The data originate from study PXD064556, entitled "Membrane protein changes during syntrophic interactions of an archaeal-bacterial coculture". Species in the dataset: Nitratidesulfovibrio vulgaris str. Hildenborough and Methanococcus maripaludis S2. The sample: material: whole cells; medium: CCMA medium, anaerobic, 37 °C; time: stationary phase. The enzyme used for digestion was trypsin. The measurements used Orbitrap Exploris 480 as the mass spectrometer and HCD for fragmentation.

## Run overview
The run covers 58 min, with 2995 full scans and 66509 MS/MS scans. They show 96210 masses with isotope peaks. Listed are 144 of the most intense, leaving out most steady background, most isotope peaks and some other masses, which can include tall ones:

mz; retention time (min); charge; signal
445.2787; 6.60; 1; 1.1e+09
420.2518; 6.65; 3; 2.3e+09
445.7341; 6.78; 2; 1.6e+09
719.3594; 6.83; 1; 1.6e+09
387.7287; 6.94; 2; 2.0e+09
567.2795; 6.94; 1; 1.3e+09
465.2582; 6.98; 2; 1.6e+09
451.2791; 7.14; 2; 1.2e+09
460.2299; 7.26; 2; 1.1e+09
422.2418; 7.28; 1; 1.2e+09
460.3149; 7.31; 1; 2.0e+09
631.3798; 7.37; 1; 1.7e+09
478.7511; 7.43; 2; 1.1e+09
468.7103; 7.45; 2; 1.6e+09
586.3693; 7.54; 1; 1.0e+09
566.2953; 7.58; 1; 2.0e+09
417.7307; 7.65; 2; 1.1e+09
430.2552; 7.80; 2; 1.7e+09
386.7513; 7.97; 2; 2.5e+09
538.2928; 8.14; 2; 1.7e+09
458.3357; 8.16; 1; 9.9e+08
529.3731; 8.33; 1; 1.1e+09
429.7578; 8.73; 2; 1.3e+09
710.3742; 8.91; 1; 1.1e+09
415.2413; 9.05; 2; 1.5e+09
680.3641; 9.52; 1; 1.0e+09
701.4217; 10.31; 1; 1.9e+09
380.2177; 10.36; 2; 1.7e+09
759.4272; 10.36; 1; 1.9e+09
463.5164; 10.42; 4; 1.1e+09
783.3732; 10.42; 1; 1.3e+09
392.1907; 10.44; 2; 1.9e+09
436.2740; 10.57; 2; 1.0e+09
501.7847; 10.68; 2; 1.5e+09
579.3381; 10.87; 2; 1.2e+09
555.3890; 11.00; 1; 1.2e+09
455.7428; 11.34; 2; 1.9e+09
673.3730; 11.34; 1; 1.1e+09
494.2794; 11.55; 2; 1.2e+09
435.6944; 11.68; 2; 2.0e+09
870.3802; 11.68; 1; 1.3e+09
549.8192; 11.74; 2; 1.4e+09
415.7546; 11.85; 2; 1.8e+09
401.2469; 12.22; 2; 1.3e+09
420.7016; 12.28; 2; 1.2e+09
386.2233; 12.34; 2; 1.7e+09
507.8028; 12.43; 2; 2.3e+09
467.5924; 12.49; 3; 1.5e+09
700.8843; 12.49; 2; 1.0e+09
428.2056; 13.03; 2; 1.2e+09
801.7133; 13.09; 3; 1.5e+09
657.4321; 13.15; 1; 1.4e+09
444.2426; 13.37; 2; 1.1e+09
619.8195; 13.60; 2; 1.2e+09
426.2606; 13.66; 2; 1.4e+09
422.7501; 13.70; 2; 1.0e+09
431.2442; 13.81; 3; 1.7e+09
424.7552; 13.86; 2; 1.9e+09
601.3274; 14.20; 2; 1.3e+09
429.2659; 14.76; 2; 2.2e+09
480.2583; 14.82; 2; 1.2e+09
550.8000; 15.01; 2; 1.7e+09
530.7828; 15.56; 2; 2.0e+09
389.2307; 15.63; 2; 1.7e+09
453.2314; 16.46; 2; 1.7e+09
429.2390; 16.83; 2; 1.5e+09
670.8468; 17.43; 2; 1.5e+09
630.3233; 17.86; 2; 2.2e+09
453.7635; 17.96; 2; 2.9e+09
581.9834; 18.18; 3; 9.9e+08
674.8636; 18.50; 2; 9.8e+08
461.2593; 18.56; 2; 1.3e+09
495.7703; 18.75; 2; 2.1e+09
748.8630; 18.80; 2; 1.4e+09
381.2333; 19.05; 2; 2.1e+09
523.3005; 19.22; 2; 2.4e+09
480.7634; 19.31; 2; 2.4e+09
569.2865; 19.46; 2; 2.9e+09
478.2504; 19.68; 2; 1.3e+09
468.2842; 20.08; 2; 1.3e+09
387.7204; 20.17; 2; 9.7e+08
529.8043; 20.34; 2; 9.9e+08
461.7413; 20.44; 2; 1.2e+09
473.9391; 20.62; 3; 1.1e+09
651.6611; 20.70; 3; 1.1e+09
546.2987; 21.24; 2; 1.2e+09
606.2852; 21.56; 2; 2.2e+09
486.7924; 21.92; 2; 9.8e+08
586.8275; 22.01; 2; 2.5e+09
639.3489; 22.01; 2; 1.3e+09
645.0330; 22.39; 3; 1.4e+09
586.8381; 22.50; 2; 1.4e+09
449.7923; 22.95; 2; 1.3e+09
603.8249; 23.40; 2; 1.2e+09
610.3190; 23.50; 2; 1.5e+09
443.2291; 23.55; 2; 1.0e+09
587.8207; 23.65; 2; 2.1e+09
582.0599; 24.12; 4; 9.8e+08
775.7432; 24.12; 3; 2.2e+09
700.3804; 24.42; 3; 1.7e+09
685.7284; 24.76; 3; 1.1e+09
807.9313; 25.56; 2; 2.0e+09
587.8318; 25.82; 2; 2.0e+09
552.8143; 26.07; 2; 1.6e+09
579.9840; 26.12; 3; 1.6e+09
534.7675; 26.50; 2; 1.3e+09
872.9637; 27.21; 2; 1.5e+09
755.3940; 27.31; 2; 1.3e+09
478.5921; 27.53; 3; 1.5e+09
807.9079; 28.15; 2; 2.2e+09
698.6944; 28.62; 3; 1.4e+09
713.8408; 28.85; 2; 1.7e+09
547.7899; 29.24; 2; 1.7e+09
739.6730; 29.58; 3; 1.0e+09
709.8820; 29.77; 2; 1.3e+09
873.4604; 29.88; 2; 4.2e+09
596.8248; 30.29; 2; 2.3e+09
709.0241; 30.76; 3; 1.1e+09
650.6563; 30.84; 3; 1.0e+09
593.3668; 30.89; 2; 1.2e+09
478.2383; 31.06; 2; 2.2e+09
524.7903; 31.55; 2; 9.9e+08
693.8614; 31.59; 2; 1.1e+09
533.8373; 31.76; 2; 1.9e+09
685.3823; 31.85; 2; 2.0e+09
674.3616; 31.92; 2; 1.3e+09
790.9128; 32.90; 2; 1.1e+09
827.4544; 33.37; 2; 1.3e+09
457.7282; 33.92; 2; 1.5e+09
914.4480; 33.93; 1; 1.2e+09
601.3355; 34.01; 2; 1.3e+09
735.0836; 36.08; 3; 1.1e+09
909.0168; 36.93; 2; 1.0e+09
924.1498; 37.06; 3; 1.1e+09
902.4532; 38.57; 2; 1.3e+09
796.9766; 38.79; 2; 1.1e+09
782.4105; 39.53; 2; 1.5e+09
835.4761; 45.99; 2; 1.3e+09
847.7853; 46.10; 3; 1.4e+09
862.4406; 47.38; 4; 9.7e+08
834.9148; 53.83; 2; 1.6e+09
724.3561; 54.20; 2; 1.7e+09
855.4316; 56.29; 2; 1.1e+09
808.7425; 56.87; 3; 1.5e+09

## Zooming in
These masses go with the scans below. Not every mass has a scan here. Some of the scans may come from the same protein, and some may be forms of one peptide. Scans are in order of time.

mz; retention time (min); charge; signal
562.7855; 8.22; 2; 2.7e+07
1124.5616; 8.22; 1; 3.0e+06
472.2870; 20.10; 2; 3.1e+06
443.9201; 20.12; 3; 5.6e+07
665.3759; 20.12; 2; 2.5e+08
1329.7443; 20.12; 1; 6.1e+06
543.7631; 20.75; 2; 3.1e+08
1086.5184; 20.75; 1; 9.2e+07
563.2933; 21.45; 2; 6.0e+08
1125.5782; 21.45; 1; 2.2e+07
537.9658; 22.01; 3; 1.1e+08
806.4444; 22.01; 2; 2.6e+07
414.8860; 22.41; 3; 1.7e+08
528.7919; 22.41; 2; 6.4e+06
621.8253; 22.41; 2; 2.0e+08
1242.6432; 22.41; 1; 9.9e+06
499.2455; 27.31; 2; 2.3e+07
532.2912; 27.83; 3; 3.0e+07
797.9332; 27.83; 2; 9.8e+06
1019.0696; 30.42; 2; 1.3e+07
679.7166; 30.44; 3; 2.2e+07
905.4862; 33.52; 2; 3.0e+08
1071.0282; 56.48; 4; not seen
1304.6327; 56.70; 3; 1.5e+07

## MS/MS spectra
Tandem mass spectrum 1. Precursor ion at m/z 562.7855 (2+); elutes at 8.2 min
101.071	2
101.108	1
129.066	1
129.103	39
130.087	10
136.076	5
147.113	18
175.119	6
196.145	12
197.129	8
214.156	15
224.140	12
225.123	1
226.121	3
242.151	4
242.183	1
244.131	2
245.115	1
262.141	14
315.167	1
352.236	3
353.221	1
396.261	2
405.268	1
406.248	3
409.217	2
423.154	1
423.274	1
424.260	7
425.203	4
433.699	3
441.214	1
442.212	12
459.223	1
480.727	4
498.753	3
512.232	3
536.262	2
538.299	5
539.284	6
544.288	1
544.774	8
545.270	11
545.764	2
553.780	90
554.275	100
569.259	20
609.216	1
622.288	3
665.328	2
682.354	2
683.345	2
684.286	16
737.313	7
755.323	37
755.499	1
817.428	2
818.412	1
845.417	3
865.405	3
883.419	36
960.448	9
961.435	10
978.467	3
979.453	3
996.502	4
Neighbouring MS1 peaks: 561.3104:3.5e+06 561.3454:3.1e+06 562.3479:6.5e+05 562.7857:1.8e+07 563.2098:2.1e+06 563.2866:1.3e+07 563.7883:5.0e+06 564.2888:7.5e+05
Sequence: QLKADGSYDK
Est. probability: 0.99
Protein: Glutamine ABC transporter, periplasmic glutamine-binding protein (glnH, Q72FV6, Nitratidesulfovibrio vulgaris)
Ions assigned: 147.113 [y1], 262.141 [y2], 425.203 [y3], 512.232 [y4], 569.259 [y5], 684.286 [y6], 755.323 [y7], 883.419 [y8], 442.212 [y8^2], 996.502 [y9], 498.753 [y9^2], 242.151 [b2], 129.103 [y1-H2O], 130.087 [y1-NH3], 244.131 [y2-H2O], 245.115 [y2-NH3], 737.313 [y7-H2O], 865.405 [y8-H2O], 433.699 [y8-NH3^2], 224.140 [b2-H2O], 225.123 [b2-NH3], 352.236 [b3-H2O], 353.221 [b3-NH3], 423.274 [b4-H2O], 424.260 [b4-NH3], 538.299 [b5-H2O], 539.284 [b5-NH3], 682.354 [b7-H2O], 683.345 [b7-NH3], 845.417 [b8-H2O], 960.448 [b9-H2O], 961.435 [b9-NH3], 480.727 [b9-H2O^2], 101.071 [a1], 214.156 [a2], 553.780 [parent-H2O^2], 554.275 [parent-NH3^2], 315.167 [int. KAD], 423.154 [int. DGSY], 101.108 [imm. K], 136.076 [imm. Y]

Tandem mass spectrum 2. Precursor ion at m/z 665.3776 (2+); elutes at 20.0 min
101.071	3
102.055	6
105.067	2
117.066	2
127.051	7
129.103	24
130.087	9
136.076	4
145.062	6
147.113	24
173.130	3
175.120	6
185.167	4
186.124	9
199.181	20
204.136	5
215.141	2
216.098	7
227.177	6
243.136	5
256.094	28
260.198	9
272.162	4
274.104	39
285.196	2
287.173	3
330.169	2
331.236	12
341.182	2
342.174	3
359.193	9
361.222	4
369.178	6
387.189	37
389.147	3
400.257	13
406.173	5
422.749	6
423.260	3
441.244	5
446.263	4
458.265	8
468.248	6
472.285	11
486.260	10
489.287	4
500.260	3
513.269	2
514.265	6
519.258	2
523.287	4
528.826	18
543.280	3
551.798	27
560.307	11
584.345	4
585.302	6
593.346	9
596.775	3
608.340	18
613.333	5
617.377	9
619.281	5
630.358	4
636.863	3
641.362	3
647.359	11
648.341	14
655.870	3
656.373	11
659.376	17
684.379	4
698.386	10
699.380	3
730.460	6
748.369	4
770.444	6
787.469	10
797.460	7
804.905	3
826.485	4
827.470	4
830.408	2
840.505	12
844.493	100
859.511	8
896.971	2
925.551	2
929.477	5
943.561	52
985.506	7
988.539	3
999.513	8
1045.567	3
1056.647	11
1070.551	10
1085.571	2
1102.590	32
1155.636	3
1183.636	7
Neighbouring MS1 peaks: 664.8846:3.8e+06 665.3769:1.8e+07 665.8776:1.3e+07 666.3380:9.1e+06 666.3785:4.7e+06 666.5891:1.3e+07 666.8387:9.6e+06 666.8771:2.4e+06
Sequence: GSELVGKVNDALK
Est. probability: 0.99
Protein: Glutamine ABC transporter, periplasmic glutamine-binding protein (glnH, Q72FV6, Nitratidesulfovibrio vulgaris)
Ions assigned: 147.113 [y1], 260.198 [y2], 331.236 [y3], 446.263 [y4], 560.307 [y5], 659.376 [y6], 787.469 [y7], 844.493 [y8], 422.749 [y8^2], 943.561 [y9], 472.285 [y9^2], 1056.647 [y10], 528.826 [y10^2], 593.346 [y11^2], 636.863 [y12^2], 145.062 [b2], 274.104 [b3], 387.189 [b4], 486.260 [b5], 543.280 [b6], 770.444 [b8], 999.513 [b10], 500.260 [b10^2], 1070.551 [b11], 1183.636 [b12], 129.103 [y1-H2O], 130.087 [y1-NH3], 641.362 [y6-H2O], 826.485 [y8-H2O], 827.470 [y8-NH3], 925.551 [y9-H2O], 584.345 [y11-H2O^2], 127.051 [b2-H2O], 256.094 [b3-H2O], 369.178 [b4-H2O], 468.248 [b5-H2O], 117.066 [a2], 359.193 [a4], 458.265 [a5], 1155.636 [a12], 656.373 [parent-H2O^2], 186.124 [int. GK], 215.141 [int. EL-CO], 243.136 [int. EL], 285.196 [int. VGK], 330.169 [int. SEL], 102.055 [imm. E]

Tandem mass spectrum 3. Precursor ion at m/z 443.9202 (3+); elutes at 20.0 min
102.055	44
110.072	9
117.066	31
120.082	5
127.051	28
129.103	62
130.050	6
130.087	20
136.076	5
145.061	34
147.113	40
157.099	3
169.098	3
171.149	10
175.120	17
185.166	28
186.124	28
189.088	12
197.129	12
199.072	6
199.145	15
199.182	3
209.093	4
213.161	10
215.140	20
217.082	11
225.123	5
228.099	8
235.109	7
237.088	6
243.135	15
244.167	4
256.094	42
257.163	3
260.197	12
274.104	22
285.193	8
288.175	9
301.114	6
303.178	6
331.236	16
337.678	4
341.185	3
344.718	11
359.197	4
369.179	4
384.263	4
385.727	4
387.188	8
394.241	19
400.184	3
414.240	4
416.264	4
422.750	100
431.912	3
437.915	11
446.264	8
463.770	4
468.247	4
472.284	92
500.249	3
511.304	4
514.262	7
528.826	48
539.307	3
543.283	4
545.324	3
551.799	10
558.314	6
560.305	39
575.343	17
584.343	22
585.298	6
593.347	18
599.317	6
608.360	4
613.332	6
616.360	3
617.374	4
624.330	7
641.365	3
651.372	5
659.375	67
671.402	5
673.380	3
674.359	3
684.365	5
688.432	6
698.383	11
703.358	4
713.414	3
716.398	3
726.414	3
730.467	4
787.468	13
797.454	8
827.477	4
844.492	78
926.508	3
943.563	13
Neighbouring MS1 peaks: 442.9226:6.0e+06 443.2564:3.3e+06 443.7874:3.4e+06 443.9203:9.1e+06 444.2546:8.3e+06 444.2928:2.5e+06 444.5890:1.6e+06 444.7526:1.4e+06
The same neutral mass as scan 2, in a different charge state and at about the same time. Recurring here: that scan's y6, y7, y8, y8^2, y9, y9^2, y10^2 and y11^2.
Sequence: GSELVGKVNDALK
Est. probability: 0.99
Protein: Glutamine ABC transporter, periplasmic glutamine-binding protein (glnH, Q72FV6, Nitratidesulfovibrio vulgaris)
Ions assigned: 147.113 [y1], 260.197 [y2], 331.236 [y3], 446.264 [y4], 560.305 [y5], 659.375 [y6], 787.468 [y7], 394.241 [y7^2], 844.492 [y8], 422.750 [y8^2], 943.563 [y9], 472.284 [y9^2], 528.826 [y10^2], 593.347 [y11^2], 145.061 [b2], 274.104 [b3], 387.188 [b4], 543.283 [b6], 385.727 [b8^2], 129.103 [y1-H2O], 130.087 [y1-NH3], 641.365 [y6-H2O], 414.240 [y8-NH3^2], 463.770 [y9-NH3^2], 584.343 [y11-H2O^2], 127.051 [b2-H2O], 256.094 [b3-H2O], 369.179 [b4-H2O], 468.247 [b5-H2O], 117.066 [a2], 359.197 [a4], 437.915 [parent-H2O^3], 157.099 [int. VG], 185.166 [int. LV-CO], 189.088 [int. SE-CO], 199.072 [int. SE-H2O], 213.161 [int. LV], 215.140 [int. EL-CO], 217.082 [int. SE], 225.123 [int. EL-H2O], 243.135 [int. EL], 285.193 [int. VGK], 301.114 [int. NDA], 384.263 [int. VGKV], 400.184 [int. VNDA], 102.055 [imm. E]
Likely interfering peptide: KGNAEVLAQLGAR/3 at m/z 442.92, with 175.120 [y1], 186.124 [b2], 303.178 [y3], 416.264 [y4], 500.249 [b5], 599.317 [b6]

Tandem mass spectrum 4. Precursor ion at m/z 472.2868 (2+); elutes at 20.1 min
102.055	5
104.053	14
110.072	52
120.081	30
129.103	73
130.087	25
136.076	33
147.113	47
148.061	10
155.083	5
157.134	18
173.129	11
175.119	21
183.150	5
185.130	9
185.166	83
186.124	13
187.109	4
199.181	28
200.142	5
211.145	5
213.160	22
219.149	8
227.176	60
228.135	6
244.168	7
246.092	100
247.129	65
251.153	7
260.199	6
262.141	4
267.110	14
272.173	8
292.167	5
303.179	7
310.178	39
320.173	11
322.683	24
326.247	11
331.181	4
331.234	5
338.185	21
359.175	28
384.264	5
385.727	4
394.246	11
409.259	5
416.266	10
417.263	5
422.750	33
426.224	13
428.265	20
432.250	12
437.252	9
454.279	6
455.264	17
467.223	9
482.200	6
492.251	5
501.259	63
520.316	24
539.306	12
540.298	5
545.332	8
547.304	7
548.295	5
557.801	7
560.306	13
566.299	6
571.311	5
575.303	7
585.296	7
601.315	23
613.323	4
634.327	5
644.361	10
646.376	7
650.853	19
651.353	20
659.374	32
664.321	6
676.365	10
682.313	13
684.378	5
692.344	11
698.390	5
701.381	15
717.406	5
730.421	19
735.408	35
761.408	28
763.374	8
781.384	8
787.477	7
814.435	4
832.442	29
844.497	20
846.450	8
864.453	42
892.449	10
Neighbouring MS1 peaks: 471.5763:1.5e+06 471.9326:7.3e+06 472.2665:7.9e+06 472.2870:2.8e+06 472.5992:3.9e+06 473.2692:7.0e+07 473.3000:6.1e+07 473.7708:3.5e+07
Against scan 3, the neutral mass is about 386.18 Da lighter. The two peak together, so the shorter may have broken off the longer in the ion source. Shared peaks include that scan's y1, y2, y3, y5, y6, y7, y8 and y8^2.
Sequence: VGKVNDALK
Est. probability: 0.99
Protein: Glutamine ABC transporter, periplasmic glutamine-binding protein (glnH, Q72FV6, Nitratidesulfovibrio vulgaris)
Ions assigned: 147.113 [y1], 260.199 [y2], 331.234 [y3], 560.306 [y5], 659.374 [y6], 787.477 [y7], 844.497 [y8], 422.750 [y8^2], 384.264 [b4], 613.323 [b6], 684.378 [b7], 130.087 [y1-NH3], 385.727 [y7-NH3^2], 129.103 [a2]

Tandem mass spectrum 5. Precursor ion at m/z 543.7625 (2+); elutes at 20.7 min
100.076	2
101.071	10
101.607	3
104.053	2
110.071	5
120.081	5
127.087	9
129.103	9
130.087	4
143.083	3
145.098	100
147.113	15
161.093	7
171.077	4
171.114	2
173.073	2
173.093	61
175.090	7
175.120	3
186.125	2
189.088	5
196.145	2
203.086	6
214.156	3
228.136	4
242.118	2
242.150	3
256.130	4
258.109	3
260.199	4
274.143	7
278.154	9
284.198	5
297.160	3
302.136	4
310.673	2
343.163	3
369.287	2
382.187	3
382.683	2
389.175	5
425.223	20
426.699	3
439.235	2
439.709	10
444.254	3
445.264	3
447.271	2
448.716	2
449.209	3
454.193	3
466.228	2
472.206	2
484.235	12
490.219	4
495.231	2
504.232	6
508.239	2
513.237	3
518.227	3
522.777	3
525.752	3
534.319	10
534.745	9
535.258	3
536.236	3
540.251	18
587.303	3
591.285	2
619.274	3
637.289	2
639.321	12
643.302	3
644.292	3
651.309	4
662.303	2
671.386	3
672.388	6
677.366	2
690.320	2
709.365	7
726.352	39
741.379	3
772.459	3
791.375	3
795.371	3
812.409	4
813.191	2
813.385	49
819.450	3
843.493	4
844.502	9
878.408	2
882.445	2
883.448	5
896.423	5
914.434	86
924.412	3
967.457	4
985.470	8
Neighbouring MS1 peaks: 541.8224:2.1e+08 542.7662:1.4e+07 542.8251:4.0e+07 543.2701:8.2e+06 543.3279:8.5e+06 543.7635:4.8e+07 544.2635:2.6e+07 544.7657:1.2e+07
Sequence: TATSSVDFMK
Est. probability: 0.99
Protein: Glutamine ABC transporter, periplasmic glutamine-binding protein (glnH, Q72FV6, Nitratidesulfovibrio vulgaris)
Ions assigned: 147.113 [y1], 278.154 [y2], 425.223 [y3], 540.251 [y4], 639.321 [y5], 726.352 [y6], 813.385 [y7], 914.434 [y8], 985.470 [y9], 173.093 [b2], 274.143 [b3], 662.303 [b7], 129.103 [y1-H2O], 130.087 [y1-NH3], 795.371 [y7-H2O], 896.423 [y8-H2O], 448.716 [y8-H2O^2], 449.209 [y8-NH3^2], 967.457 [y9-H2O], 484.235 [y9-H2O^2], 256.130 [b3-H2O], 343.163 [b4-H2O], 644.292 [b7-H2O], 145.098 [a2], 161.093 [int. TS-CO], 171.077 [int. TS-H2O], 189.088 [int. TS], 302.136 [int. SVD], 104.053 [imm. M], 120.081 [imm. F]

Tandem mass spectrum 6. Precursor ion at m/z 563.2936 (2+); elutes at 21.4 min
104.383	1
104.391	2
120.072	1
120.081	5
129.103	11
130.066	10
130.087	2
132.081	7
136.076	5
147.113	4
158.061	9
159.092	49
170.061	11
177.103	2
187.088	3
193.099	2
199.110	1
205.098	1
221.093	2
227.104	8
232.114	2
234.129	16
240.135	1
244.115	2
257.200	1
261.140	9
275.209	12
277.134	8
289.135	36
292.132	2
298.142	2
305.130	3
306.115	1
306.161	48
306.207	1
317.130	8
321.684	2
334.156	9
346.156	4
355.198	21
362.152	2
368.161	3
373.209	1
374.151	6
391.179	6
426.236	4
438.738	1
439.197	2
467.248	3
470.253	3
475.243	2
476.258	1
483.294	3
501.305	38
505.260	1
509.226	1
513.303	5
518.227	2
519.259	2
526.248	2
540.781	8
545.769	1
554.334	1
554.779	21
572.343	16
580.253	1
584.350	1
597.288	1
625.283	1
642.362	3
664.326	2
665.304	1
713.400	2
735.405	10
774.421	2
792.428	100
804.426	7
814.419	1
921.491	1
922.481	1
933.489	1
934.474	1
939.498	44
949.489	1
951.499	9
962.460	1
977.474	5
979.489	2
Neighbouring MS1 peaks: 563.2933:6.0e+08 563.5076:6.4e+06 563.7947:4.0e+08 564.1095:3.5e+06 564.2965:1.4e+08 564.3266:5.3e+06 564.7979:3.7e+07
Sequence: WFGYAPEKK
Est. probability: 0.99
Protein: Glutamine ABC transporter, periplasmic glutamine-binding protein (glnH, Q72FV6, Nitratidesulfovibrio vulgaris)
Ions assigned: 147.113 [y1], 275.209 [y2], 501.305 [y4], 572.343 [y5], 735.405 [y6], 792.428 [y7], 939.498 [y8], 470.253 [y8^2], 334.156 [b2], 391.179 [b3], 625.283 [b5], 129.103 [y1-H2O], 130.087 [y1-NH3], 257.200 [y2-H2O], 483.294 [y4-H2O], 554.334 [y5-H2O], 774.421 [y7-H2O], 921.491 [y8-H2O], 306.161 [a2], 597.288 [a5], 554.779 [parent-NH3^2], 177.103 [int. FG-CO], 193.099 [int. GY-CO], 199.110 [int. PE-CO], 205.098 [int. FG], 221.093 [int. GY], 227.104 [int. PE], 292.132 [int. GYA], 298.142 [int. APE], 355.198 [int. PEK], 368.161 [int. FGY], 426.236 [int. APEK], 439.197 [int. FGYA], 120.081 [imm. F], 136.076 [imm. Y], 159.092 [imm. W]

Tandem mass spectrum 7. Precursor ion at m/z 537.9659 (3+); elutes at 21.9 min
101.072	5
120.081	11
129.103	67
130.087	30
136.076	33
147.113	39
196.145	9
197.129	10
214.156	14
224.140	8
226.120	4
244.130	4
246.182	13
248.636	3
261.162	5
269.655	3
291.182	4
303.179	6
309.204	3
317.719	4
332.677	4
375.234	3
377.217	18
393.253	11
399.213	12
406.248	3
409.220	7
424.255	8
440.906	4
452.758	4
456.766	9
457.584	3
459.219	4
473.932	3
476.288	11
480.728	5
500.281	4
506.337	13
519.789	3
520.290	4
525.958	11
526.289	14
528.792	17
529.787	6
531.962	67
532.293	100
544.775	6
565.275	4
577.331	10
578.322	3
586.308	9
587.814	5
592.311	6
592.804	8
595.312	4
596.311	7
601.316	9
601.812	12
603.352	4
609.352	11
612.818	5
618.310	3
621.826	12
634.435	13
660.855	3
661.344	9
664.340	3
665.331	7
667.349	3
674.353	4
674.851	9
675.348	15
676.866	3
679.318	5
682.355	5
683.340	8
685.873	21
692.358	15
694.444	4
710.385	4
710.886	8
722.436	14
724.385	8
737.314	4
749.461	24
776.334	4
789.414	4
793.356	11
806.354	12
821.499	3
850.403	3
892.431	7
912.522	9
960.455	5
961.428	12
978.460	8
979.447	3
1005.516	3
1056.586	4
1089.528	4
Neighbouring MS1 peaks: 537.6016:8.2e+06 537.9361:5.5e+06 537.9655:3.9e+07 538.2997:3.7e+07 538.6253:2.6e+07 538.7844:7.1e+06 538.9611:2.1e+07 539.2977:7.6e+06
Relative to scan 1, this peptide measures about 487.32 Da heavier. Shared peaks include scan 1's y1. Moved by the same mass, divided by the ion's charge: scan 1's y2 to 749.461 (y6 here), y3 to 912.522 (y7 here), y5 to 1056.586 (y9 here), y8^2 to 685.873 (y12^2 here).
Sequence: QLKADGSYDKLFVK
Est. probability: 0.99
Protein: Glutamine ABC transporter, periplasmic glutamine-binding protein (glnH, Q72FV6, Nitratidesulfovibrio vulgaris)
Ions assigned: 147.113 [y1], 246.182 [y2], 393.253 [y3], 197.129 [y3^2], 506.337 [y4], 634.435 [y5], 317.719 [y5^2], 749.461 [y6], 375.234 [y6^2], 912.522 [y7], 456.766 [y7^2], 500.281 [y8^2], 1056.586 [y9], 528.792 [y9^2], 586.308 [y10^2], 621.826 [y11^2], 685.873 [y12^2], 457.584 [y12^3], 978.460 [b9], 129.103 [y1-H2O], 130.087 [y1-NH3], 309.204 [y5-NH3^2], 519.789 [y9-H2O^2], 612.818 [y11-H2O^2], 676.866 [y12-H2O^2], 224.140 [b2-H2O], 424.255 [b4-NH3], 269.655 [b5-H2O^2], 596.311 [b6-NH3], 682.355 [b7-H2O], 683.340 [b7-NH3], 960.455 [b9-H2O], 961.428 [b9-NH3], 480.728 [b9-H2O^2], 1089.528 [b10-NH3], 544.775 [b10-H2O^2], 601.316 [b11-H2O^2], 601.812 [b11-NH3^2], 674.851 [b12-H2O^2], 675.348 [b12-NH3^2], 724.385 [b13-H2O^2], 101.072 [a1], 214.156 [a2], 531.962 [parent-H2O^3], 532.293 [parent-NH3^3], 244.130 [int. DK], 261.162 [int. LF], 120.081 [imm. F], 136.076 [imm. Y], 520.290 [y9-H2O^2 iso1]
Likely interfering peptide: NRQPLLVNNFDQR/3 at m/z 538.62, with 303.179 [y2], 399.213 [b3], 565.275 [y4], 609.352 [b5], 679.318 [y5], 722.436 [b6], 821.499 [b7], 892.431 [y7], 1005.516 [y8]

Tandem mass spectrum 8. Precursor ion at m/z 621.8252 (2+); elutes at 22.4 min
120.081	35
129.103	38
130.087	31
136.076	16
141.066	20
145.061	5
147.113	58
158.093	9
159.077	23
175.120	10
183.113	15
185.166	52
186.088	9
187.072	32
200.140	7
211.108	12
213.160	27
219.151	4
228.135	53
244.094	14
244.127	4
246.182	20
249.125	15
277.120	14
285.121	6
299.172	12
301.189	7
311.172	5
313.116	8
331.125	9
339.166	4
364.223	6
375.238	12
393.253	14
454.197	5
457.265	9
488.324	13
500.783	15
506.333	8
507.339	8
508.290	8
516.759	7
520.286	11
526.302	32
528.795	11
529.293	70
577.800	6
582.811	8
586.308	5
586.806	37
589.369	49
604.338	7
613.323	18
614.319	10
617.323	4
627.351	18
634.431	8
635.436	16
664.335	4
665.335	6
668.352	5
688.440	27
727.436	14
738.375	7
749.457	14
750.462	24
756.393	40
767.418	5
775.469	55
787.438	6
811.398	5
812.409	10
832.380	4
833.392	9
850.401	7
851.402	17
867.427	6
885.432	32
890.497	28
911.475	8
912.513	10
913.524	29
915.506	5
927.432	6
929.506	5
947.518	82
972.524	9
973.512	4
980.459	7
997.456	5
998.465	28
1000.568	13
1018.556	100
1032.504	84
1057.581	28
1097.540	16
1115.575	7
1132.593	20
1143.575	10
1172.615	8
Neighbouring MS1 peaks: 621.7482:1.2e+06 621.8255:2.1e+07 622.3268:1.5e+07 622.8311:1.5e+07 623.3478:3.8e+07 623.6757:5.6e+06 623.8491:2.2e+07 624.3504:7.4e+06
Against scan 7, the neutral mass is about 369.24 Da lighter. Shared peaks include that scan's y3, y4, y5, y6, y6^2, y7, y9^2 and y10^2.
Sequence: ADGSYDKLFVK
Est. probability: 0.99
Protein: Glutamine ABC transporter, periplasmic glutamine-binding protein (glnH, Q72FV6, Nitratidesulfovibrio vulgaris)
Ions assigned: 147.113 [y1], 246.182 [y2], 393.253 [y3], 506.333 [y4], 634.431 [y5], 749.457 [y6], 375.238 [y6^2], 912.513 [y7], 528.795 [y9^2], 586.308 [y10^2], 187.072 [b2], 244.094 [b3], 331.125 [b4], 850.401 [b8], 997.456 [b9], 129.103 [y1-H2O], 130.087 [y1-NH3], 488.324 [y4-H2O], 520.286 [y9-NH3^2], 577.800 [y10-NH3^2], 313.116 [b4-H2O], 832.380 [b8-H2O], 159.077 [a2], 120.081 [imm. F], 136.076 [imm. Y]

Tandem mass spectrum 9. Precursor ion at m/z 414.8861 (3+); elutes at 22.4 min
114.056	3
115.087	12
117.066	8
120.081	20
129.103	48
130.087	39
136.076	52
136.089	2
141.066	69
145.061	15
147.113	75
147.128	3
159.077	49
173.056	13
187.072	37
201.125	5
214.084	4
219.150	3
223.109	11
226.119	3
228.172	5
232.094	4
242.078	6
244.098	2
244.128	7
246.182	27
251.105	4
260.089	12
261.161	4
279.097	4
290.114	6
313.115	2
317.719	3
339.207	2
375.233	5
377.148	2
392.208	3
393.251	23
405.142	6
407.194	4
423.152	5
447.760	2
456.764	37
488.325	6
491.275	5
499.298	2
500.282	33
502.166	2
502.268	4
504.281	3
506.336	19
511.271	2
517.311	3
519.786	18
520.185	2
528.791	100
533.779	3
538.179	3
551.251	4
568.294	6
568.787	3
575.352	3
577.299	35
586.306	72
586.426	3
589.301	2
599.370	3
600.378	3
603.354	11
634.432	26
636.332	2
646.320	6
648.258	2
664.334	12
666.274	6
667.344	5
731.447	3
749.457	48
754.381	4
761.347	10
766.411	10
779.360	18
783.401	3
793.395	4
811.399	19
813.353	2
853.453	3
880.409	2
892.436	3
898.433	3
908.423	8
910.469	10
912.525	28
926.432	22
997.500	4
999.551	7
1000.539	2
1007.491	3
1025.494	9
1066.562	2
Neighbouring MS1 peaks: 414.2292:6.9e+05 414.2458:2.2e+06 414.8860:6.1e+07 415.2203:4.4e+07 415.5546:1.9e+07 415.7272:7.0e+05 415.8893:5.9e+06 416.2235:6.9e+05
The same neutral mass as scan 8, at another charge and at about the same time. Recurring here: that scan's y3, y4, y5, y6, y6^2, y7, y9^2 and y10^2.
Sequence: ADGSYDKLFVK
Est. probability: 0.99
Protein: Glutamine ABC transporter, periplasmic glutamine-binding protein (glnH, Q72FV6, Nitratidesulfovibrio vulgaris)
Ions assigned: 147.113 [y1], 246.182 [y2], 393.251 [y3], 506.336 [y4], 634.432 [y5], 317.719 [y5^2], 749.457 [y6], 375.233 [y6^2], 912.525 [y7], 456.764 [y7^2], 999.551 [y8], 500.282 [y8^2], 528.791 [y9^2], 586.306 [y10^2], 187.072 [b2], 129.103 [y1-H2O], 130.087 [y1-NH3], 228.172 [y2-H2O], 488.325 [y4-H2O], 731.447 [y6-H2O], 447.760 [y7-H2O^2], 491.275 [y8-H2O^2], 519.786 [y9-H2O^2], 577.299 [y10-H2O^2], 313.115 [b4-H2O], 159.077 [a2], 117.066 [int. GS-CO], 145.061 [int. GS], 173.056 [int. DG], 223.109 [int. SY-CO], 242.078 [int. DGS-H2O], 244.128 [int. DK], 251.105 [int. SY], 260.089 [int. DGS], 261.161 [int. LF], 279.097 [int. YD], 407.194 [int. YDK], 423.152 [int. DGSY], 504.281 [int. DKLF], 120.081 [imm. F], 136.076 [imm. Y]

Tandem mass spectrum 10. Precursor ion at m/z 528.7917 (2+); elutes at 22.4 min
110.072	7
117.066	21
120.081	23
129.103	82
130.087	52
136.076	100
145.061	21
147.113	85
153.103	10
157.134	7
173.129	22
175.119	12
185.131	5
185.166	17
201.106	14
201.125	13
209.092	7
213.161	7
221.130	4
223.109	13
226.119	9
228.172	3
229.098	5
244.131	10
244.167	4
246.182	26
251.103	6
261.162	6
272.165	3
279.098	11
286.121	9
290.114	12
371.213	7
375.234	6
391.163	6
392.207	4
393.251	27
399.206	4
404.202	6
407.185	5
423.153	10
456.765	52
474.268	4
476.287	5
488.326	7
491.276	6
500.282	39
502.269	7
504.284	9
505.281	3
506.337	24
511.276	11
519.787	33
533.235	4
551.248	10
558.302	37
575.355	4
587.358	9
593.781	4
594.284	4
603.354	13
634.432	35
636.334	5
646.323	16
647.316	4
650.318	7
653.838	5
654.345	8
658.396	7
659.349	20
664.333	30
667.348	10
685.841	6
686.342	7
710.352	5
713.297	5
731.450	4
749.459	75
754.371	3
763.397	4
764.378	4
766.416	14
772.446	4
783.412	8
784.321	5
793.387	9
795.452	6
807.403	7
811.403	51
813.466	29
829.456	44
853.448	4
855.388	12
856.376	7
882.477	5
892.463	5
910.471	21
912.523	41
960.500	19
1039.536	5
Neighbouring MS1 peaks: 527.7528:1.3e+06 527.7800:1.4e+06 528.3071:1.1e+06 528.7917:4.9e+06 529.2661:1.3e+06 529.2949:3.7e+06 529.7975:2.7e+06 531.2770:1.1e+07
Relative to scan 8, the neutral mass is about 186.07 Da lighter. The two peak together, so the shorter may have broken off the longer in the ion source. Shared peaks include scan 8's y1, y2, y3, y4, y5, y6, y6^2 and y7. Shifted by that mass: scan 8's b4 to 145.061 (b2 here), b8 to 664.333 (b6 here), b9 to 811.403 (b7 here).
Sequence: GSYDKLFVK
Est. probability: 0.99
Protein: Glutamine ABC transporter, periplasmic glutamine-binding protein (glnH, Q72FV6, Nitratidesulfovibrio vulgaris)
Ions assigned: 147.113 [y1], 246.182 [y2], 393.251 [y3], 506.337 [y4], 634.432 [y5], 749.459 [y6], 375.234 [y6^2], 912.523 [y7], 456.765 [y7^2], 500.282 [y8^2], 145.061 [b2], 423.153 [b4], 551.248 [b5], 664.333 [b6], 811.403 [b7], 910.471 [b8], 129.103 [y1-H2O], 130.087 [y1-NH3], 228.172 [y2-H2O], 488.326 [y4-H2O], 731.450 [y6-H2O], 491.276 [y8-H2O^2], 290.114 [b3-H2O], 533.235 [b5-H2O], 646.323 [b6-H2O], 793.387 [b7-H2O], 892.463 [b8-H2O], 117.066 [a2], 636.334 [a6], 783.412 [a7], 882.477 [a8], 519.787 [parent-H2O^2], 223.109 [int. SY-CO], 244.131 [int. DK], 251.103 [int. SY], 261.162 [int. LF], 279.098 [int. YD], 504.284 [int. DKLF], 120.081 [imm. F], 136.076 [imm. Y]

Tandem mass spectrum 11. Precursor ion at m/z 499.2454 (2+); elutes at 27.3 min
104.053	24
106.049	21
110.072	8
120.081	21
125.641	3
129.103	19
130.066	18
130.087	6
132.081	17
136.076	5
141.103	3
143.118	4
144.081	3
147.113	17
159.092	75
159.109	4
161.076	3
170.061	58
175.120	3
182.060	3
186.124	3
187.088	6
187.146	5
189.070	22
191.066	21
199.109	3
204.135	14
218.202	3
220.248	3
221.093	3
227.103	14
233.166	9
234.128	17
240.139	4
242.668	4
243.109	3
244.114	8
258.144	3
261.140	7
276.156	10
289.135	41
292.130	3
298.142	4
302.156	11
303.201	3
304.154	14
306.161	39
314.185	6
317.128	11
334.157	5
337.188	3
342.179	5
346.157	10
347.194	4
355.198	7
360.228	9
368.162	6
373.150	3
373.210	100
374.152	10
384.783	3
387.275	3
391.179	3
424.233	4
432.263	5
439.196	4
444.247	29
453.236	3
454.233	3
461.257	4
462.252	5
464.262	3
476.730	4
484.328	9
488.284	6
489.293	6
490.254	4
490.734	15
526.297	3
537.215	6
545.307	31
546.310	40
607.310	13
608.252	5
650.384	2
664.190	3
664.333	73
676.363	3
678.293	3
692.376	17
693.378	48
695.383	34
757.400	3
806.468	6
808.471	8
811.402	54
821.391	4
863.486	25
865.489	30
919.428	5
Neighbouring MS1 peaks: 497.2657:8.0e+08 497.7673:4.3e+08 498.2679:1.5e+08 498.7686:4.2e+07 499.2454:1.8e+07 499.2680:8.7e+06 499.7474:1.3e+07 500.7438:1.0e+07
Compared with scan 6, the neutral mass is about 128.10 Da lighter. Recurring here: that scan's b2, b3 and y1. Moved by the same mass: scan 6's y4 to 373.210 (y3 here), y5 to 444.247 (y4 here), y6 to 607.310 (y5 here), y7 to 664.333 (y6 here), y8 to 811.402 (y7 here).
Sequence: WFGYAPEK
Est. probability: 0.99
Protein: Glutamine ABC transporter, periplasmic glutamine-binding protein (glnH, Q72FV6, Nitratidesulfovibrio vulgaris)
Ions assigned: 147.113 [y1], 276.156 [y2], 373.210 [y3], 444.247 [y4], 607.310 [y5], 664.333 [y6], 811.402 [y7], 334.157 [b2], 391.179 [b3], 129.103 [y1-H2O], 130.087 [y1-NH3], 258.144 [y2-H2O], 355.198 [y3-H2O], 306.161 [a2], 490.734 [parent-NH3^2], 292.130 [int. GYA], 298.142 [int. APE], 368.162 [int. FGY], 439.196 [int. FGYA], 120.081 [imm. F], 136.076 [imm. Y], 159.092 [imm. W]

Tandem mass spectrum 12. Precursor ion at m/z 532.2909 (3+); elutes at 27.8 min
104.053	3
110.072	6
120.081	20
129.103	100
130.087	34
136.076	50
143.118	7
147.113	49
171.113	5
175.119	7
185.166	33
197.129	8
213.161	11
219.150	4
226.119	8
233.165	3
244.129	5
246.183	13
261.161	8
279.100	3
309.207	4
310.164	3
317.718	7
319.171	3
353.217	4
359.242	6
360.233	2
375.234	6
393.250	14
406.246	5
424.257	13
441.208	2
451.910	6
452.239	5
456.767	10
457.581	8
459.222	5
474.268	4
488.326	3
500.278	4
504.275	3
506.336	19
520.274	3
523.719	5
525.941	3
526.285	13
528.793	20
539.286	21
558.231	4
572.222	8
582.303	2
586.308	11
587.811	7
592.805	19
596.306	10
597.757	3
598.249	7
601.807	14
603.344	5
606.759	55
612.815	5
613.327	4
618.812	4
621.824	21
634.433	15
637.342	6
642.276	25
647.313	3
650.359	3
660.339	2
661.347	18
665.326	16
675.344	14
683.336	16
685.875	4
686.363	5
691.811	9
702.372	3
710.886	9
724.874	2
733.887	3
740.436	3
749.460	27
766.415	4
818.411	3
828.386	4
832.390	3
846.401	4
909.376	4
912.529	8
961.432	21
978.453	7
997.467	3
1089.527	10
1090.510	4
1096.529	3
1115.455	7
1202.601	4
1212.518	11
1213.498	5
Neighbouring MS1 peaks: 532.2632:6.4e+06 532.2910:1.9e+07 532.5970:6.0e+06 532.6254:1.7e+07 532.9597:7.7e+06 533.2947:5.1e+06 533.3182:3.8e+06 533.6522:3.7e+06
Compared with scan 7, this peptide measures about 17.03 Da lighter. The peaks in common include that scan's y7, y7^2, y8^2, y9^2, y10^2, y11^2, y12^2 and y12^3. Shifted by that mass: that scan's b9 to 961.432.
Sequence: [Gln->pyro-Glu]-QLKADGSYDKLFVK
Est. probability: 0.99
Protein: Glutamine ABC transporter, periplasmic glutamine-binding protein (glnH, Q72FV6, Nitratidesulfovibrio vulgaris)
Ions assigned: 147.113 [y1], 246.183 [y2], 393.250 [y3], 197.129 [y3^2], 506.336 [y4], 634.433 [y5], 317.718 [y5^2], 749.460 [y6], 375.234 [y6^2], 912.529 [y7], 456.767 [y7^2], 500.278 [y8^2], 528.793 [y9^2], 586.308 [y10^2], 621.824 [y11^2], 685.875 [y12^2], 457.581 [y12^3], 353.217 [b3], 424.257 [b4], 539.286 [b5], 596.306 [b6], 683.336 [b7], 846.401 [b8], 961.432 [b9], 1089.527 [b10], 1202.601 [b11], 601.807 [b11^2], 675.344 [b12^2], 724.874 [b13^2], 129.103 [y1-H2O], 130.087 [y1-NH3], 488.326 [y4-H2O], 309.207 [y5-NH3^2], 520.274 [y9-NH3^2], 612.815 [y11-H2O^2], 406.246 [b4-H2O], 665.326 [b7-H2O], 828.386 [b8-H2O], 592.805 [b11-H2O^2], 818.411 [a8], 526.285 [parent-H2O^3], 233.165 [int. LF-CO], 244.129 [int. DK], 261.161 [int. LF], 279.100 [int. YD], 120.081 [imm. F], 136.076 [imm. Y]

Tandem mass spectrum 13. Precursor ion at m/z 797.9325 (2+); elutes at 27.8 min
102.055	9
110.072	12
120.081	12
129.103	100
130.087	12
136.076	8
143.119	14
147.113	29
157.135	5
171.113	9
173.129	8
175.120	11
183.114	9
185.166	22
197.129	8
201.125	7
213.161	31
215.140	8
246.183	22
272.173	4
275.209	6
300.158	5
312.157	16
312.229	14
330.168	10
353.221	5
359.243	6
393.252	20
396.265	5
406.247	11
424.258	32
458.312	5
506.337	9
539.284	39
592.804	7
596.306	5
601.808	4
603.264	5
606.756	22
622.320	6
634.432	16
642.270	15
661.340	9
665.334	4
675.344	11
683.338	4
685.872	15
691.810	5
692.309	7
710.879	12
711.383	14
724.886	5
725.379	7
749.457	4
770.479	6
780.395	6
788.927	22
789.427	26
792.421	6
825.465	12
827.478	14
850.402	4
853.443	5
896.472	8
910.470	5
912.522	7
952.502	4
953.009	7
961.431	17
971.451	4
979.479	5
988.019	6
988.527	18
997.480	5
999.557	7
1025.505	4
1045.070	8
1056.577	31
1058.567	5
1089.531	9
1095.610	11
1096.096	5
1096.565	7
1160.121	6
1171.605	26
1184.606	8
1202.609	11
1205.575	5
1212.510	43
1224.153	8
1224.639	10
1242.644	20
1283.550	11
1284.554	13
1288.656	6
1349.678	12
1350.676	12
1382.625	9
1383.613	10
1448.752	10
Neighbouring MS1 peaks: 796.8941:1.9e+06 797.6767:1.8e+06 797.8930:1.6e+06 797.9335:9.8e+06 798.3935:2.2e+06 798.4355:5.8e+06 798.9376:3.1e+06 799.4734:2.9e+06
The same neutral mass as scan 12, at another charge and at about the same time. Shared peaks include that scan's y1, y2, y3, y4, y5, y6, y7 and y12^2.
Sequence: [Gln->pyro-Glu]-QLKADGSYDKLFVK
Est. probability: 0.99
Protein: Glutamine ABC transporter, periplasmic glutamine-binding protein (glnH, Q72FV6, Nitratidesulfovibrio vulgaris)
Ions assigned: 147.113 [y1], 246.183 [y2], 393.252 [y3], 506.337 [y4], 634.432 [y5], 749.457 [y6], 912.522 [y7], 999.557 [y8], 1056.577 [y9], 1171.605 [y10], 1242.644 [y11], 685.872 [y12^2], 353.221 [b3], 424.258 [b4], 539.284 [b5], 596.306 [b6], 683.338 [b7], 961.431 [b9], 1089.531 [b10], 1202.609 [b11], 601.808 [b11^2], 1349.678 [b12], 675.344 [b12^2], 1448.752 [b13], 724.886 [b13^2], 129.103 [y1-H2O], 130.087 [y1-NH3], 1224.639 [y11-H2O], 406.247 [b4-H2O], 665.334 [b7-H2O], 1184.606 [b11-H2O], 592.804 [b11-H2O^2], 197.129 [a2], 396.265 [a4], 788.927 [parent-H2O^2], 120.081 [imm. F], 136.076 [imm. Y], 789.427 [parent-H2O^2 iso1], 1350.676 [b12 iso1]

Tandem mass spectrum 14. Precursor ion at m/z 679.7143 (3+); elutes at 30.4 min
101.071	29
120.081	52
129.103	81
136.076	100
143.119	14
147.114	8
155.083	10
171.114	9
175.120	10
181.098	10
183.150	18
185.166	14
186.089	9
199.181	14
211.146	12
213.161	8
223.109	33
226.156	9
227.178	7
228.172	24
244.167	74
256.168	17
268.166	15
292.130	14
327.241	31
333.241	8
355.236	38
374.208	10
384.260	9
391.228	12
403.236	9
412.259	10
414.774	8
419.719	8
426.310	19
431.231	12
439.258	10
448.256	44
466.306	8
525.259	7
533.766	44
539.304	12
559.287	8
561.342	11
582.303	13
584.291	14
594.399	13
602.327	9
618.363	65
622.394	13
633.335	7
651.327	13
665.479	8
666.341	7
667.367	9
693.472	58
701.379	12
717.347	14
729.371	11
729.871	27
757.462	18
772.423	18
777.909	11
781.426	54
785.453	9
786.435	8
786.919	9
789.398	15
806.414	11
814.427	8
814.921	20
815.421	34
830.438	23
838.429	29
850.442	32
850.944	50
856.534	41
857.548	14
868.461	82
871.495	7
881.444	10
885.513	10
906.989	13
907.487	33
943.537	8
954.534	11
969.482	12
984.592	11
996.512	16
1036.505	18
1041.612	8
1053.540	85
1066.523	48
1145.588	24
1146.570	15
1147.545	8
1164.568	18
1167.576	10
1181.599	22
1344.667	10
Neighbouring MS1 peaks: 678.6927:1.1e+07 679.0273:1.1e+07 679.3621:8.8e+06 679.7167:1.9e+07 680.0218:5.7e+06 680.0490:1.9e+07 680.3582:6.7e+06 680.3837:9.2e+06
Sequence: VKVVGPLYQGQSYGIGFPK
Est. probability: 0.99
Protein: Glutamine ABC transporter, periplasmic glutamine-binding protein (glnH, Q72FV6, Nitratidesulfovibrio vulgaris)
Ions assigned: 147.114 [y1], 244.167 [y2], 448.256 [y4], 561.342 [y5], 618.363 [y6], 781.426 [y7], 868.461 [y8], 996.512 [y9], 1053.540 [y10], 1181.599 [y11], 1344.667 [y12], 729.371 [y13^2], 777.909 [y14^2], 806.414 [y15^2], 228.172 [b2], 327.241 [b3], 426.310 [b4], 693.472 [b7], 856.534 [b8], 984.592 [b9], 1041.612 [b10], 129.103 [y1-H2O], 226.156 [y2-H2O], 374.208 [y3-NH3], 431.231 [y4-NH3], 850.442 [y8-H2O], 1036.505 [y10-NH3], 1164.568 [y11-NH3], 582.303 [y11-H2O^2], 211.146 [b2-NH3], 466.306 [b5-NH3], 701.379 [b13-H2O^2], 786.435 [b15-H2O^2], 786.919 [b15-NH3^2], 143.119 [int. GI-CO], 155.083 [int. GP], 171.114 [int. GI], 186.089 [int. QG], 256.168 [int. VVG], 268.166 [int. GPL], 292.130 [int. YQ], 384.260 [int. KVVG], 559.287 [int. PLYQG], 101.071 [imm. Q], 120.081 [imm. F], 136.076 [imm. Y]
Likely interfering peptide: YPLIDVAVTPMGNGAGHAVR/3 at m/z 680.02, with 175.120 [y1], 539.304 [y5], 667.367 [y7], 772.423 [b7], 838.429 [y9], 871.495 [b8], 1066.523 [y11], 1167.576 [y12]

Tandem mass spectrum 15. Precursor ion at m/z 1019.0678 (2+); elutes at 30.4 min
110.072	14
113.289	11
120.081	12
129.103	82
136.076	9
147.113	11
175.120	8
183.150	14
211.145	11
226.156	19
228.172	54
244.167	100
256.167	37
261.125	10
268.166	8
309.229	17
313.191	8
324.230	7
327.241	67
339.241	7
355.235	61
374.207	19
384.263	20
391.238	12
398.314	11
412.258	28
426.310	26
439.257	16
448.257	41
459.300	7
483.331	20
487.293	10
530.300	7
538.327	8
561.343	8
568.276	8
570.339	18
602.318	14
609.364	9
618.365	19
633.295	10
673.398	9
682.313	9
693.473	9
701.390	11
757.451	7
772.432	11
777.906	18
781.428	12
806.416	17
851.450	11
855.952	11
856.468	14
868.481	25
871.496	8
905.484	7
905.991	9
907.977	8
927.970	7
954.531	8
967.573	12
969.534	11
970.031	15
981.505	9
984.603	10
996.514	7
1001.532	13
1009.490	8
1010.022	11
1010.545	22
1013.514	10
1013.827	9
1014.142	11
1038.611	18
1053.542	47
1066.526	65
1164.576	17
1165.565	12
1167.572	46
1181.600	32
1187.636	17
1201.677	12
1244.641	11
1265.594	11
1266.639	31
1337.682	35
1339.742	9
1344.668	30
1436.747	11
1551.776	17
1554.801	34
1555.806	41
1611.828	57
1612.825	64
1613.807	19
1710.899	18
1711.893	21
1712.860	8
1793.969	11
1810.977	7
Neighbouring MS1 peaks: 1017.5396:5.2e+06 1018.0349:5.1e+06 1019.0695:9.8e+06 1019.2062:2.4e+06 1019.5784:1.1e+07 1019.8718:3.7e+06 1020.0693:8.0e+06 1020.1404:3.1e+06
The same neutral mass as scan 14, in a different charge state and at about the same time. The peaks in common include scan 14's y6, y7, y9, y10, y11, y12, y14^2 and y15^2.
Sequence: VKVVGPLYQGQSYGIGFPK
Est. probability: 0.99
Protein: Glutamine ABC transporter, periplasmic glutamine-binding protein (glnH, Q72FV6, Nitratidesulfovibrio vulgaris)
Ions assigned: 147.113 [y1], 244.167 [y2], 391.238 [y3], 448.257 [y4], 561.343 [y5], 618.365 [y6], 781.428 [y7], 996.514 [y9], 1053.542 [y10], 1181.600 [y11], 1344.668 [y12], 1554.801 [y14], 777.906 [y14^2], 1611.828 [y15], 806.416 [y15^2], 1710.899 [y16], 855.952 [y16^2], 905.484 [y17^2], 969.534 [y18^2], 228.172 [b2], 327.241 [b3], 426.310 [b4], 483.331 [b5], 693.473 [b7], 984.603 [b9], 1793.969 [b17], 129.103 [y1-H2O], 226.156 [y2-H2O], 374.207 [y3-NH3], 1164.576 [y11-NH3], 211.145 [b2-NH3], 309.229 [b3-H2O], 967.573 [b9-NH3], 701.390 [b13-H2O^2], 398.314 [a4], 1010.545 [parent-NH3^2], 256.167 [int. VVG], 268.166 [int. GPL], 384.263 [int. KVVG], 120.081 [imm. F], 136.076 [imm. Y], 905.991 [y17^2 iso1], 970.031 [y18^2 iso1], 1555.806 [y14 iso1], 1612.825 [y15 iso1], 1711.893 [y16 iso1]

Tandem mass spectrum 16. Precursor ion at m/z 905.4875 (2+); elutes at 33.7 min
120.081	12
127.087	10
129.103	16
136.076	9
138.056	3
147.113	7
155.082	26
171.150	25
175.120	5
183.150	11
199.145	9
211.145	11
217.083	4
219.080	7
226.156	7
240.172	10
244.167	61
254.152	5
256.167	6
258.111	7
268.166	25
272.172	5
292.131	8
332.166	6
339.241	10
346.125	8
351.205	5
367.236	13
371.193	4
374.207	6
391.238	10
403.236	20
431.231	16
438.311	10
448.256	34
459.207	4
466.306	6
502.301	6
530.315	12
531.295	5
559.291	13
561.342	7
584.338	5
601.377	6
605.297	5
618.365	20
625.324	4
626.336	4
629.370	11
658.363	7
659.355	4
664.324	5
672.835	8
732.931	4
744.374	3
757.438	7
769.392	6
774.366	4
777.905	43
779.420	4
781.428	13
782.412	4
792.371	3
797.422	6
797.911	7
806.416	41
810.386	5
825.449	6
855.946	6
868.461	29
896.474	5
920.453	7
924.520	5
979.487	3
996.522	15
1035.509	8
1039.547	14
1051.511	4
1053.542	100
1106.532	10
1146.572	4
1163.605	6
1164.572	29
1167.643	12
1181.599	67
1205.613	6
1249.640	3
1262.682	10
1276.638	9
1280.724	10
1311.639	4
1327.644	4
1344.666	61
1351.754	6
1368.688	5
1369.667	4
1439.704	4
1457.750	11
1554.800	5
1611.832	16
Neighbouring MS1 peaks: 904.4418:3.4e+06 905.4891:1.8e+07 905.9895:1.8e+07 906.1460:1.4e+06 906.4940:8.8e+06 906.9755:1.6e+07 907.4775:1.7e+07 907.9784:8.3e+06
Compared with scan 15, this peptide measures about 227.16 Da lighter. Shared peaks include scan 15's y10, y11, y12, y14, y14^2, y15, y15^2 and y16^2. Moved by the same mass: that scan's b4 to 199.145 (b2 here), b5 to 256.167 (b3 here), b7 to 466.306 (b5 here).
Sequence: VVGPLYQGQSYGIGFPK
Est. probability: 0.99
Protein: Glutamine ABC transporter, periplasmic glutamine-binding protein (glnH, Q72FV6, Nitratidesulfovibrio vulgaris)
Ions assigned: 147.113 [y1], 244.167 [y2], 391.238 [y3], 448.256 [y4], 561.342 [y5], 618.365 [y6], 781.428 [y7], 868.461 [y8], 996.522 [y9], 1053.542 [y10], 1181.599 [y11], 1344.666 [y12], 672.835 [y12^2], 1457.750 [y13], 1554.800 [y14], 777.905 [y14^2], 1611.832 [y15], 806.416 [y15^2], 855.946 [y16^2], 199.145 [b2], 256.167 [b3], 466.306 [b5], 629.370 [b6], 1249.640 [b12], 129.103 [y1-H2O], 226.156 [y2-H2O], 374.207 [y3-NH3], 431.231 [y4-NH3], 979.487 [y9-NH3], 1164.572 [y11-NH3], 1327.644 [y12-NH3], 664.324 [y12-NH3^2], 769.392 [y14-NH3^2], 797.911 [y15-NH3^2], 797.422 [b8-NH3], 171.150 [a2], 438.311 [a5], 601.377 [a6], 896.474 [parent-H2O^2], 127.087 [int. GP-CO], 155.082 [int. GP], 183.150 [int. PL-CO], 211.145 [int. PL], 254.152 [int. VGP], 268.166 [int. GPL], 292.131 [int. YQ], 367.236 [int. VGPL], 559.291 [int. PLYQG], 120.081 [imm. F], 136.076 [imm. Y]
Likely interfering peptide: DAALYAVADGTQLASGMR/2 at m/z 905.45, with 175.120 [y1], 258.111 [b3], 371.193 [b4], 605.297 [b6], 1106.532 [y11], 1276.638 [y13], 1439.704 [y14]

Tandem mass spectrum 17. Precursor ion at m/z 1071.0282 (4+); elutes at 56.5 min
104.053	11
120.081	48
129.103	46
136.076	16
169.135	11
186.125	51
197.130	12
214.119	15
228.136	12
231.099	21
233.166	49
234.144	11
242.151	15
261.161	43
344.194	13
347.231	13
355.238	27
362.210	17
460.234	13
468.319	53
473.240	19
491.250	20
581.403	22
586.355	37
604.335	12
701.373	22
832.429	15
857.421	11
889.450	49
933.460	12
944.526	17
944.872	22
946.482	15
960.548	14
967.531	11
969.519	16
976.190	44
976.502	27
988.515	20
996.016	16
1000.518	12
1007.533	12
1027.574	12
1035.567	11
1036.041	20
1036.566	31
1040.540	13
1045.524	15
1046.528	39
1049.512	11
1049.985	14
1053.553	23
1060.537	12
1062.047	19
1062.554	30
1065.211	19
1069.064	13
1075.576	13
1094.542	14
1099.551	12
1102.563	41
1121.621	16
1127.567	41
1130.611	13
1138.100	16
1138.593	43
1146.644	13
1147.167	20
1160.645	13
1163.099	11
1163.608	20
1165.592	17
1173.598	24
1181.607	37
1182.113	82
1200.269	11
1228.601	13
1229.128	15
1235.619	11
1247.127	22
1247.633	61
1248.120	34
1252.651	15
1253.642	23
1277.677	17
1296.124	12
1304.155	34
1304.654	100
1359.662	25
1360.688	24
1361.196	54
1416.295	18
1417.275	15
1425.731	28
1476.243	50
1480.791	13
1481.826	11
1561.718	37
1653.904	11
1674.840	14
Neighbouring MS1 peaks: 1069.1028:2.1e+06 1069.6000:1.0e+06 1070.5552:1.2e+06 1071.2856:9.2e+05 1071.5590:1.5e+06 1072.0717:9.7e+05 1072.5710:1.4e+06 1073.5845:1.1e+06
Sequence: ELKLFPNNDSMFFELMAGGADAVIFDMPVVKEFAMTAGK
Est. probability: 0.60
Protein: Glutamine ABC transporter, periplasmic glutamine-binding protein (glnH, Q72FV6, Nitratidesulfovibrio vulgaris), if the peptide is right
Ions assigned: 1277.677 [y12], 1127.567 [y22^2], 1163.099 [y23^2], 1228.601 [y24^2], 129.103 [y1-H2O], 186.125 [y2-H2O], 1163.608 [y11-NH3], 1062.047 [y20-NH3^2], 234.144 [b4-NH3^2], 1053.553 [b9-H2O], 104.053 [imm. M], 120.081 [imm. F], 1062.554 [y20-NH3^2 iso1]
Likely interfering peptide: AAVILISDGEANVGMDPVTAAK/2 at m/z 1071.56, with 242.151 [b3], 468.319 [b5], 581.403 [b6], 586.355 [y6], 832.429 [y8], 889.450 [y9], 969.519 [b10], 988.515 [y10], 1102.563 [y11], 1173.598 [y12], 1359.662 [y14], 1561.718 [y16]

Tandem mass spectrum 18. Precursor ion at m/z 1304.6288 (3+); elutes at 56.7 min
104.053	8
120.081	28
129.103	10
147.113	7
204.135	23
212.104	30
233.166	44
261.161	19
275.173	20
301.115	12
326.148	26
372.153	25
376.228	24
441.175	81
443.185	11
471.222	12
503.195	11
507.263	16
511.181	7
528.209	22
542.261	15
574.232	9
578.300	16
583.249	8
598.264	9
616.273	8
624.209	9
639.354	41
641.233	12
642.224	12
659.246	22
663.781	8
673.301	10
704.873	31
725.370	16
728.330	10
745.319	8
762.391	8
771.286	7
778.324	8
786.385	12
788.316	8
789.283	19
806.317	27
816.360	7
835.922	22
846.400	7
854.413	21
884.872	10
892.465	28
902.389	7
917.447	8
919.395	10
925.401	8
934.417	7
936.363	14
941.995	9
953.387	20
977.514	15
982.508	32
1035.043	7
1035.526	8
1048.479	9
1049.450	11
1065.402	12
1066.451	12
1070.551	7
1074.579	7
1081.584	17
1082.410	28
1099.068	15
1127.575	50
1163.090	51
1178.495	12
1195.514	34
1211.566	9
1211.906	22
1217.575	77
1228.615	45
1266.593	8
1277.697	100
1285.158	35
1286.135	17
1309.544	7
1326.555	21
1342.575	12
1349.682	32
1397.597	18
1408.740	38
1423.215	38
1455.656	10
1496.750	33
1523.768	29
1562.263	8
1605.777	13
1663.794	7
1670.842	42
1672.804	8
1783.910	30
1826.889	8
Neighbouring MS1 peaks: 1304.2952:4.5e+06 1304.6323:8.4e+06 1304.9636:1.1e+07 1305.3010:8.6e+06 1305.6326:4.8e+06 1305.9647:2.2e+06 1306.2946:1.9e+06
Sequence: LFPNNDSMFFELMAGGADAVIFDMPVVKEFAMTAGK at M+1
Est. probability: 0.98
Protein: Glutamine ABC transporter, periplasmic glutamine-binding protein (glnH, Q72FV6, Nitratidesulfovibrio vulgaris)
Ions assigned: 147.113 [y1], 204.135 [y2], 275.173 [y3], 507.263 [y5], 578.300 [y6], 725.370 [y7], 854.413 [y8], 982.508 [y9], 1081.584 [y10], 1277.697 [y12], 639.354 [y12^2], 1408.740 [y13], 704.873 [y13^2], 1523.768 [y14], 762.391 [y14^2], 1670.842 [y15], 835.922 [y15^2], 1783.910 [y16], 892.465 [y16^2], 941.995 [y17^2], 977.514 [y18^2], 1035.043 [y19^2], 1070.551 [y20^2], 1099.068 [y21^2], 1127.575 [y22^2], 1163.090 [y23^2], 1228.615 [y24^2], 1285.158 [y25^2], 1349.682 [y26^2], 1423.215 [y27^2], 1496.750 [y28^2], 1562.263 [y29^2], 1605.777 [y30^2], 1217.575 [y34^3], 261.161 [b2], 919.395 [b8], 1342.575 [b11], 1455.656 [b12], 129.103 [y1-H2O], 902.389 [b8-NH3], 1049.450 [b9-NH3], 233.166 [a2], 212.104 [int. PN], 301.115 [int. GGAD], 326.148 [int. PNN], 441.175 [int. PNND], 528.209 [int. PNNDS], 659.246 [int. PNNDSM], 104.053 [imm. M], 120.081 [imm. F]

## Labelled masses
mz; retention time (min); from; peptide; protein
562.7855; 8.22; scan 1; QLKADGSYDK; glnH
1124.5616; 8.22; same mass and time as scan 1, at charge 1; QLKADGSYDK; glnH
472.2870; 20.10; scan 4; VGKVNDALK; glnH
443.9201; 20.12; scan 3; GSELVGKVNDALK; glnH
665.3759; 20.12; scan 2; GSELVGKVNDALK; glnH
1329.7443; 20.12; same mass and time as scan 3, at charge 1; GSELVGKVNDALK; glnH
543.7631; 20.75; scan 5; TATSSVDFMK; glnH
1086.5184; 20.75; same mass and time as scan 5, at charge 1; TATSSVDFMK; glnH
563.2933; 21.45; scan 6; WFGYAPEKK; glnH
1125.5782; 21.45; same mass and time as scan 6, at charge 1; WFGYAPEKK; glnH
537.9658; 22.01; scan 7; QLKADGSYDKLFVK; glnH
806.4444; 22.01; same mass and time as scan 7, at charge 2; QLKADGSYDKLFVK; glnH
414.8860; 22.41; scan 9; ADGSYDKLFVK; glnH
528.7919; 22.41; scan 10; GSYDKLFVK; glnH
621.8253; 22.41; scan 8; ADGSYDKLFVK; glnH
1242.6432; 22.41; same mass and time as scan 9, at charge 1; ADGSYDKLFVK; glnH
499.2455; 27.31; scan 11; WFGYAPEK; glnH
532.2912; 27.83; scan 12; [Gln->pyro-Glu]-QLKADGSYDKLFVK; glnH
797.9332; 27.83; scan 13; [Gln->pyro-Glu]-QLKADGSYDKLFVK; glnH
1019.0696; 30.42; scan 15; VKVVGPLYQGQSYGIGFPK; glnH
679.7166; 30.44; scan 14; VKVVGPLYQGQSYGIGFPK; glnH
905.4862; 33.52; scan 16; VVGPLYQGQSYGIGFPK; glnH
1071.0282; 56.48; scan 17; ELKLFPNNDSMFFELMAGGADAVIFDMPVVKEFAMTAGK (uncertain); glnH, if the peptide is right
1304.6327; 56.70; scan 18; LFPNNDSMFFELMAGGADAVIFDMPVVKEFAMTAGK at M+1; glnH

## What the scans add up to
- Scans 1, 2, 3, 4, 5, 6, 7, 8, 9, 10, 11, 12, 13, 14, 15, 16 and 18: 12 peptides of Glutamine ABC transporter, periplasmic glutamine-binding protein (glnH, Q72FV6, Nitratidesulfovibrio vulgaris). These scans cover residues 138-147, 157-192 and 195-249 of its 249 residues. Scan 17 may belong here too.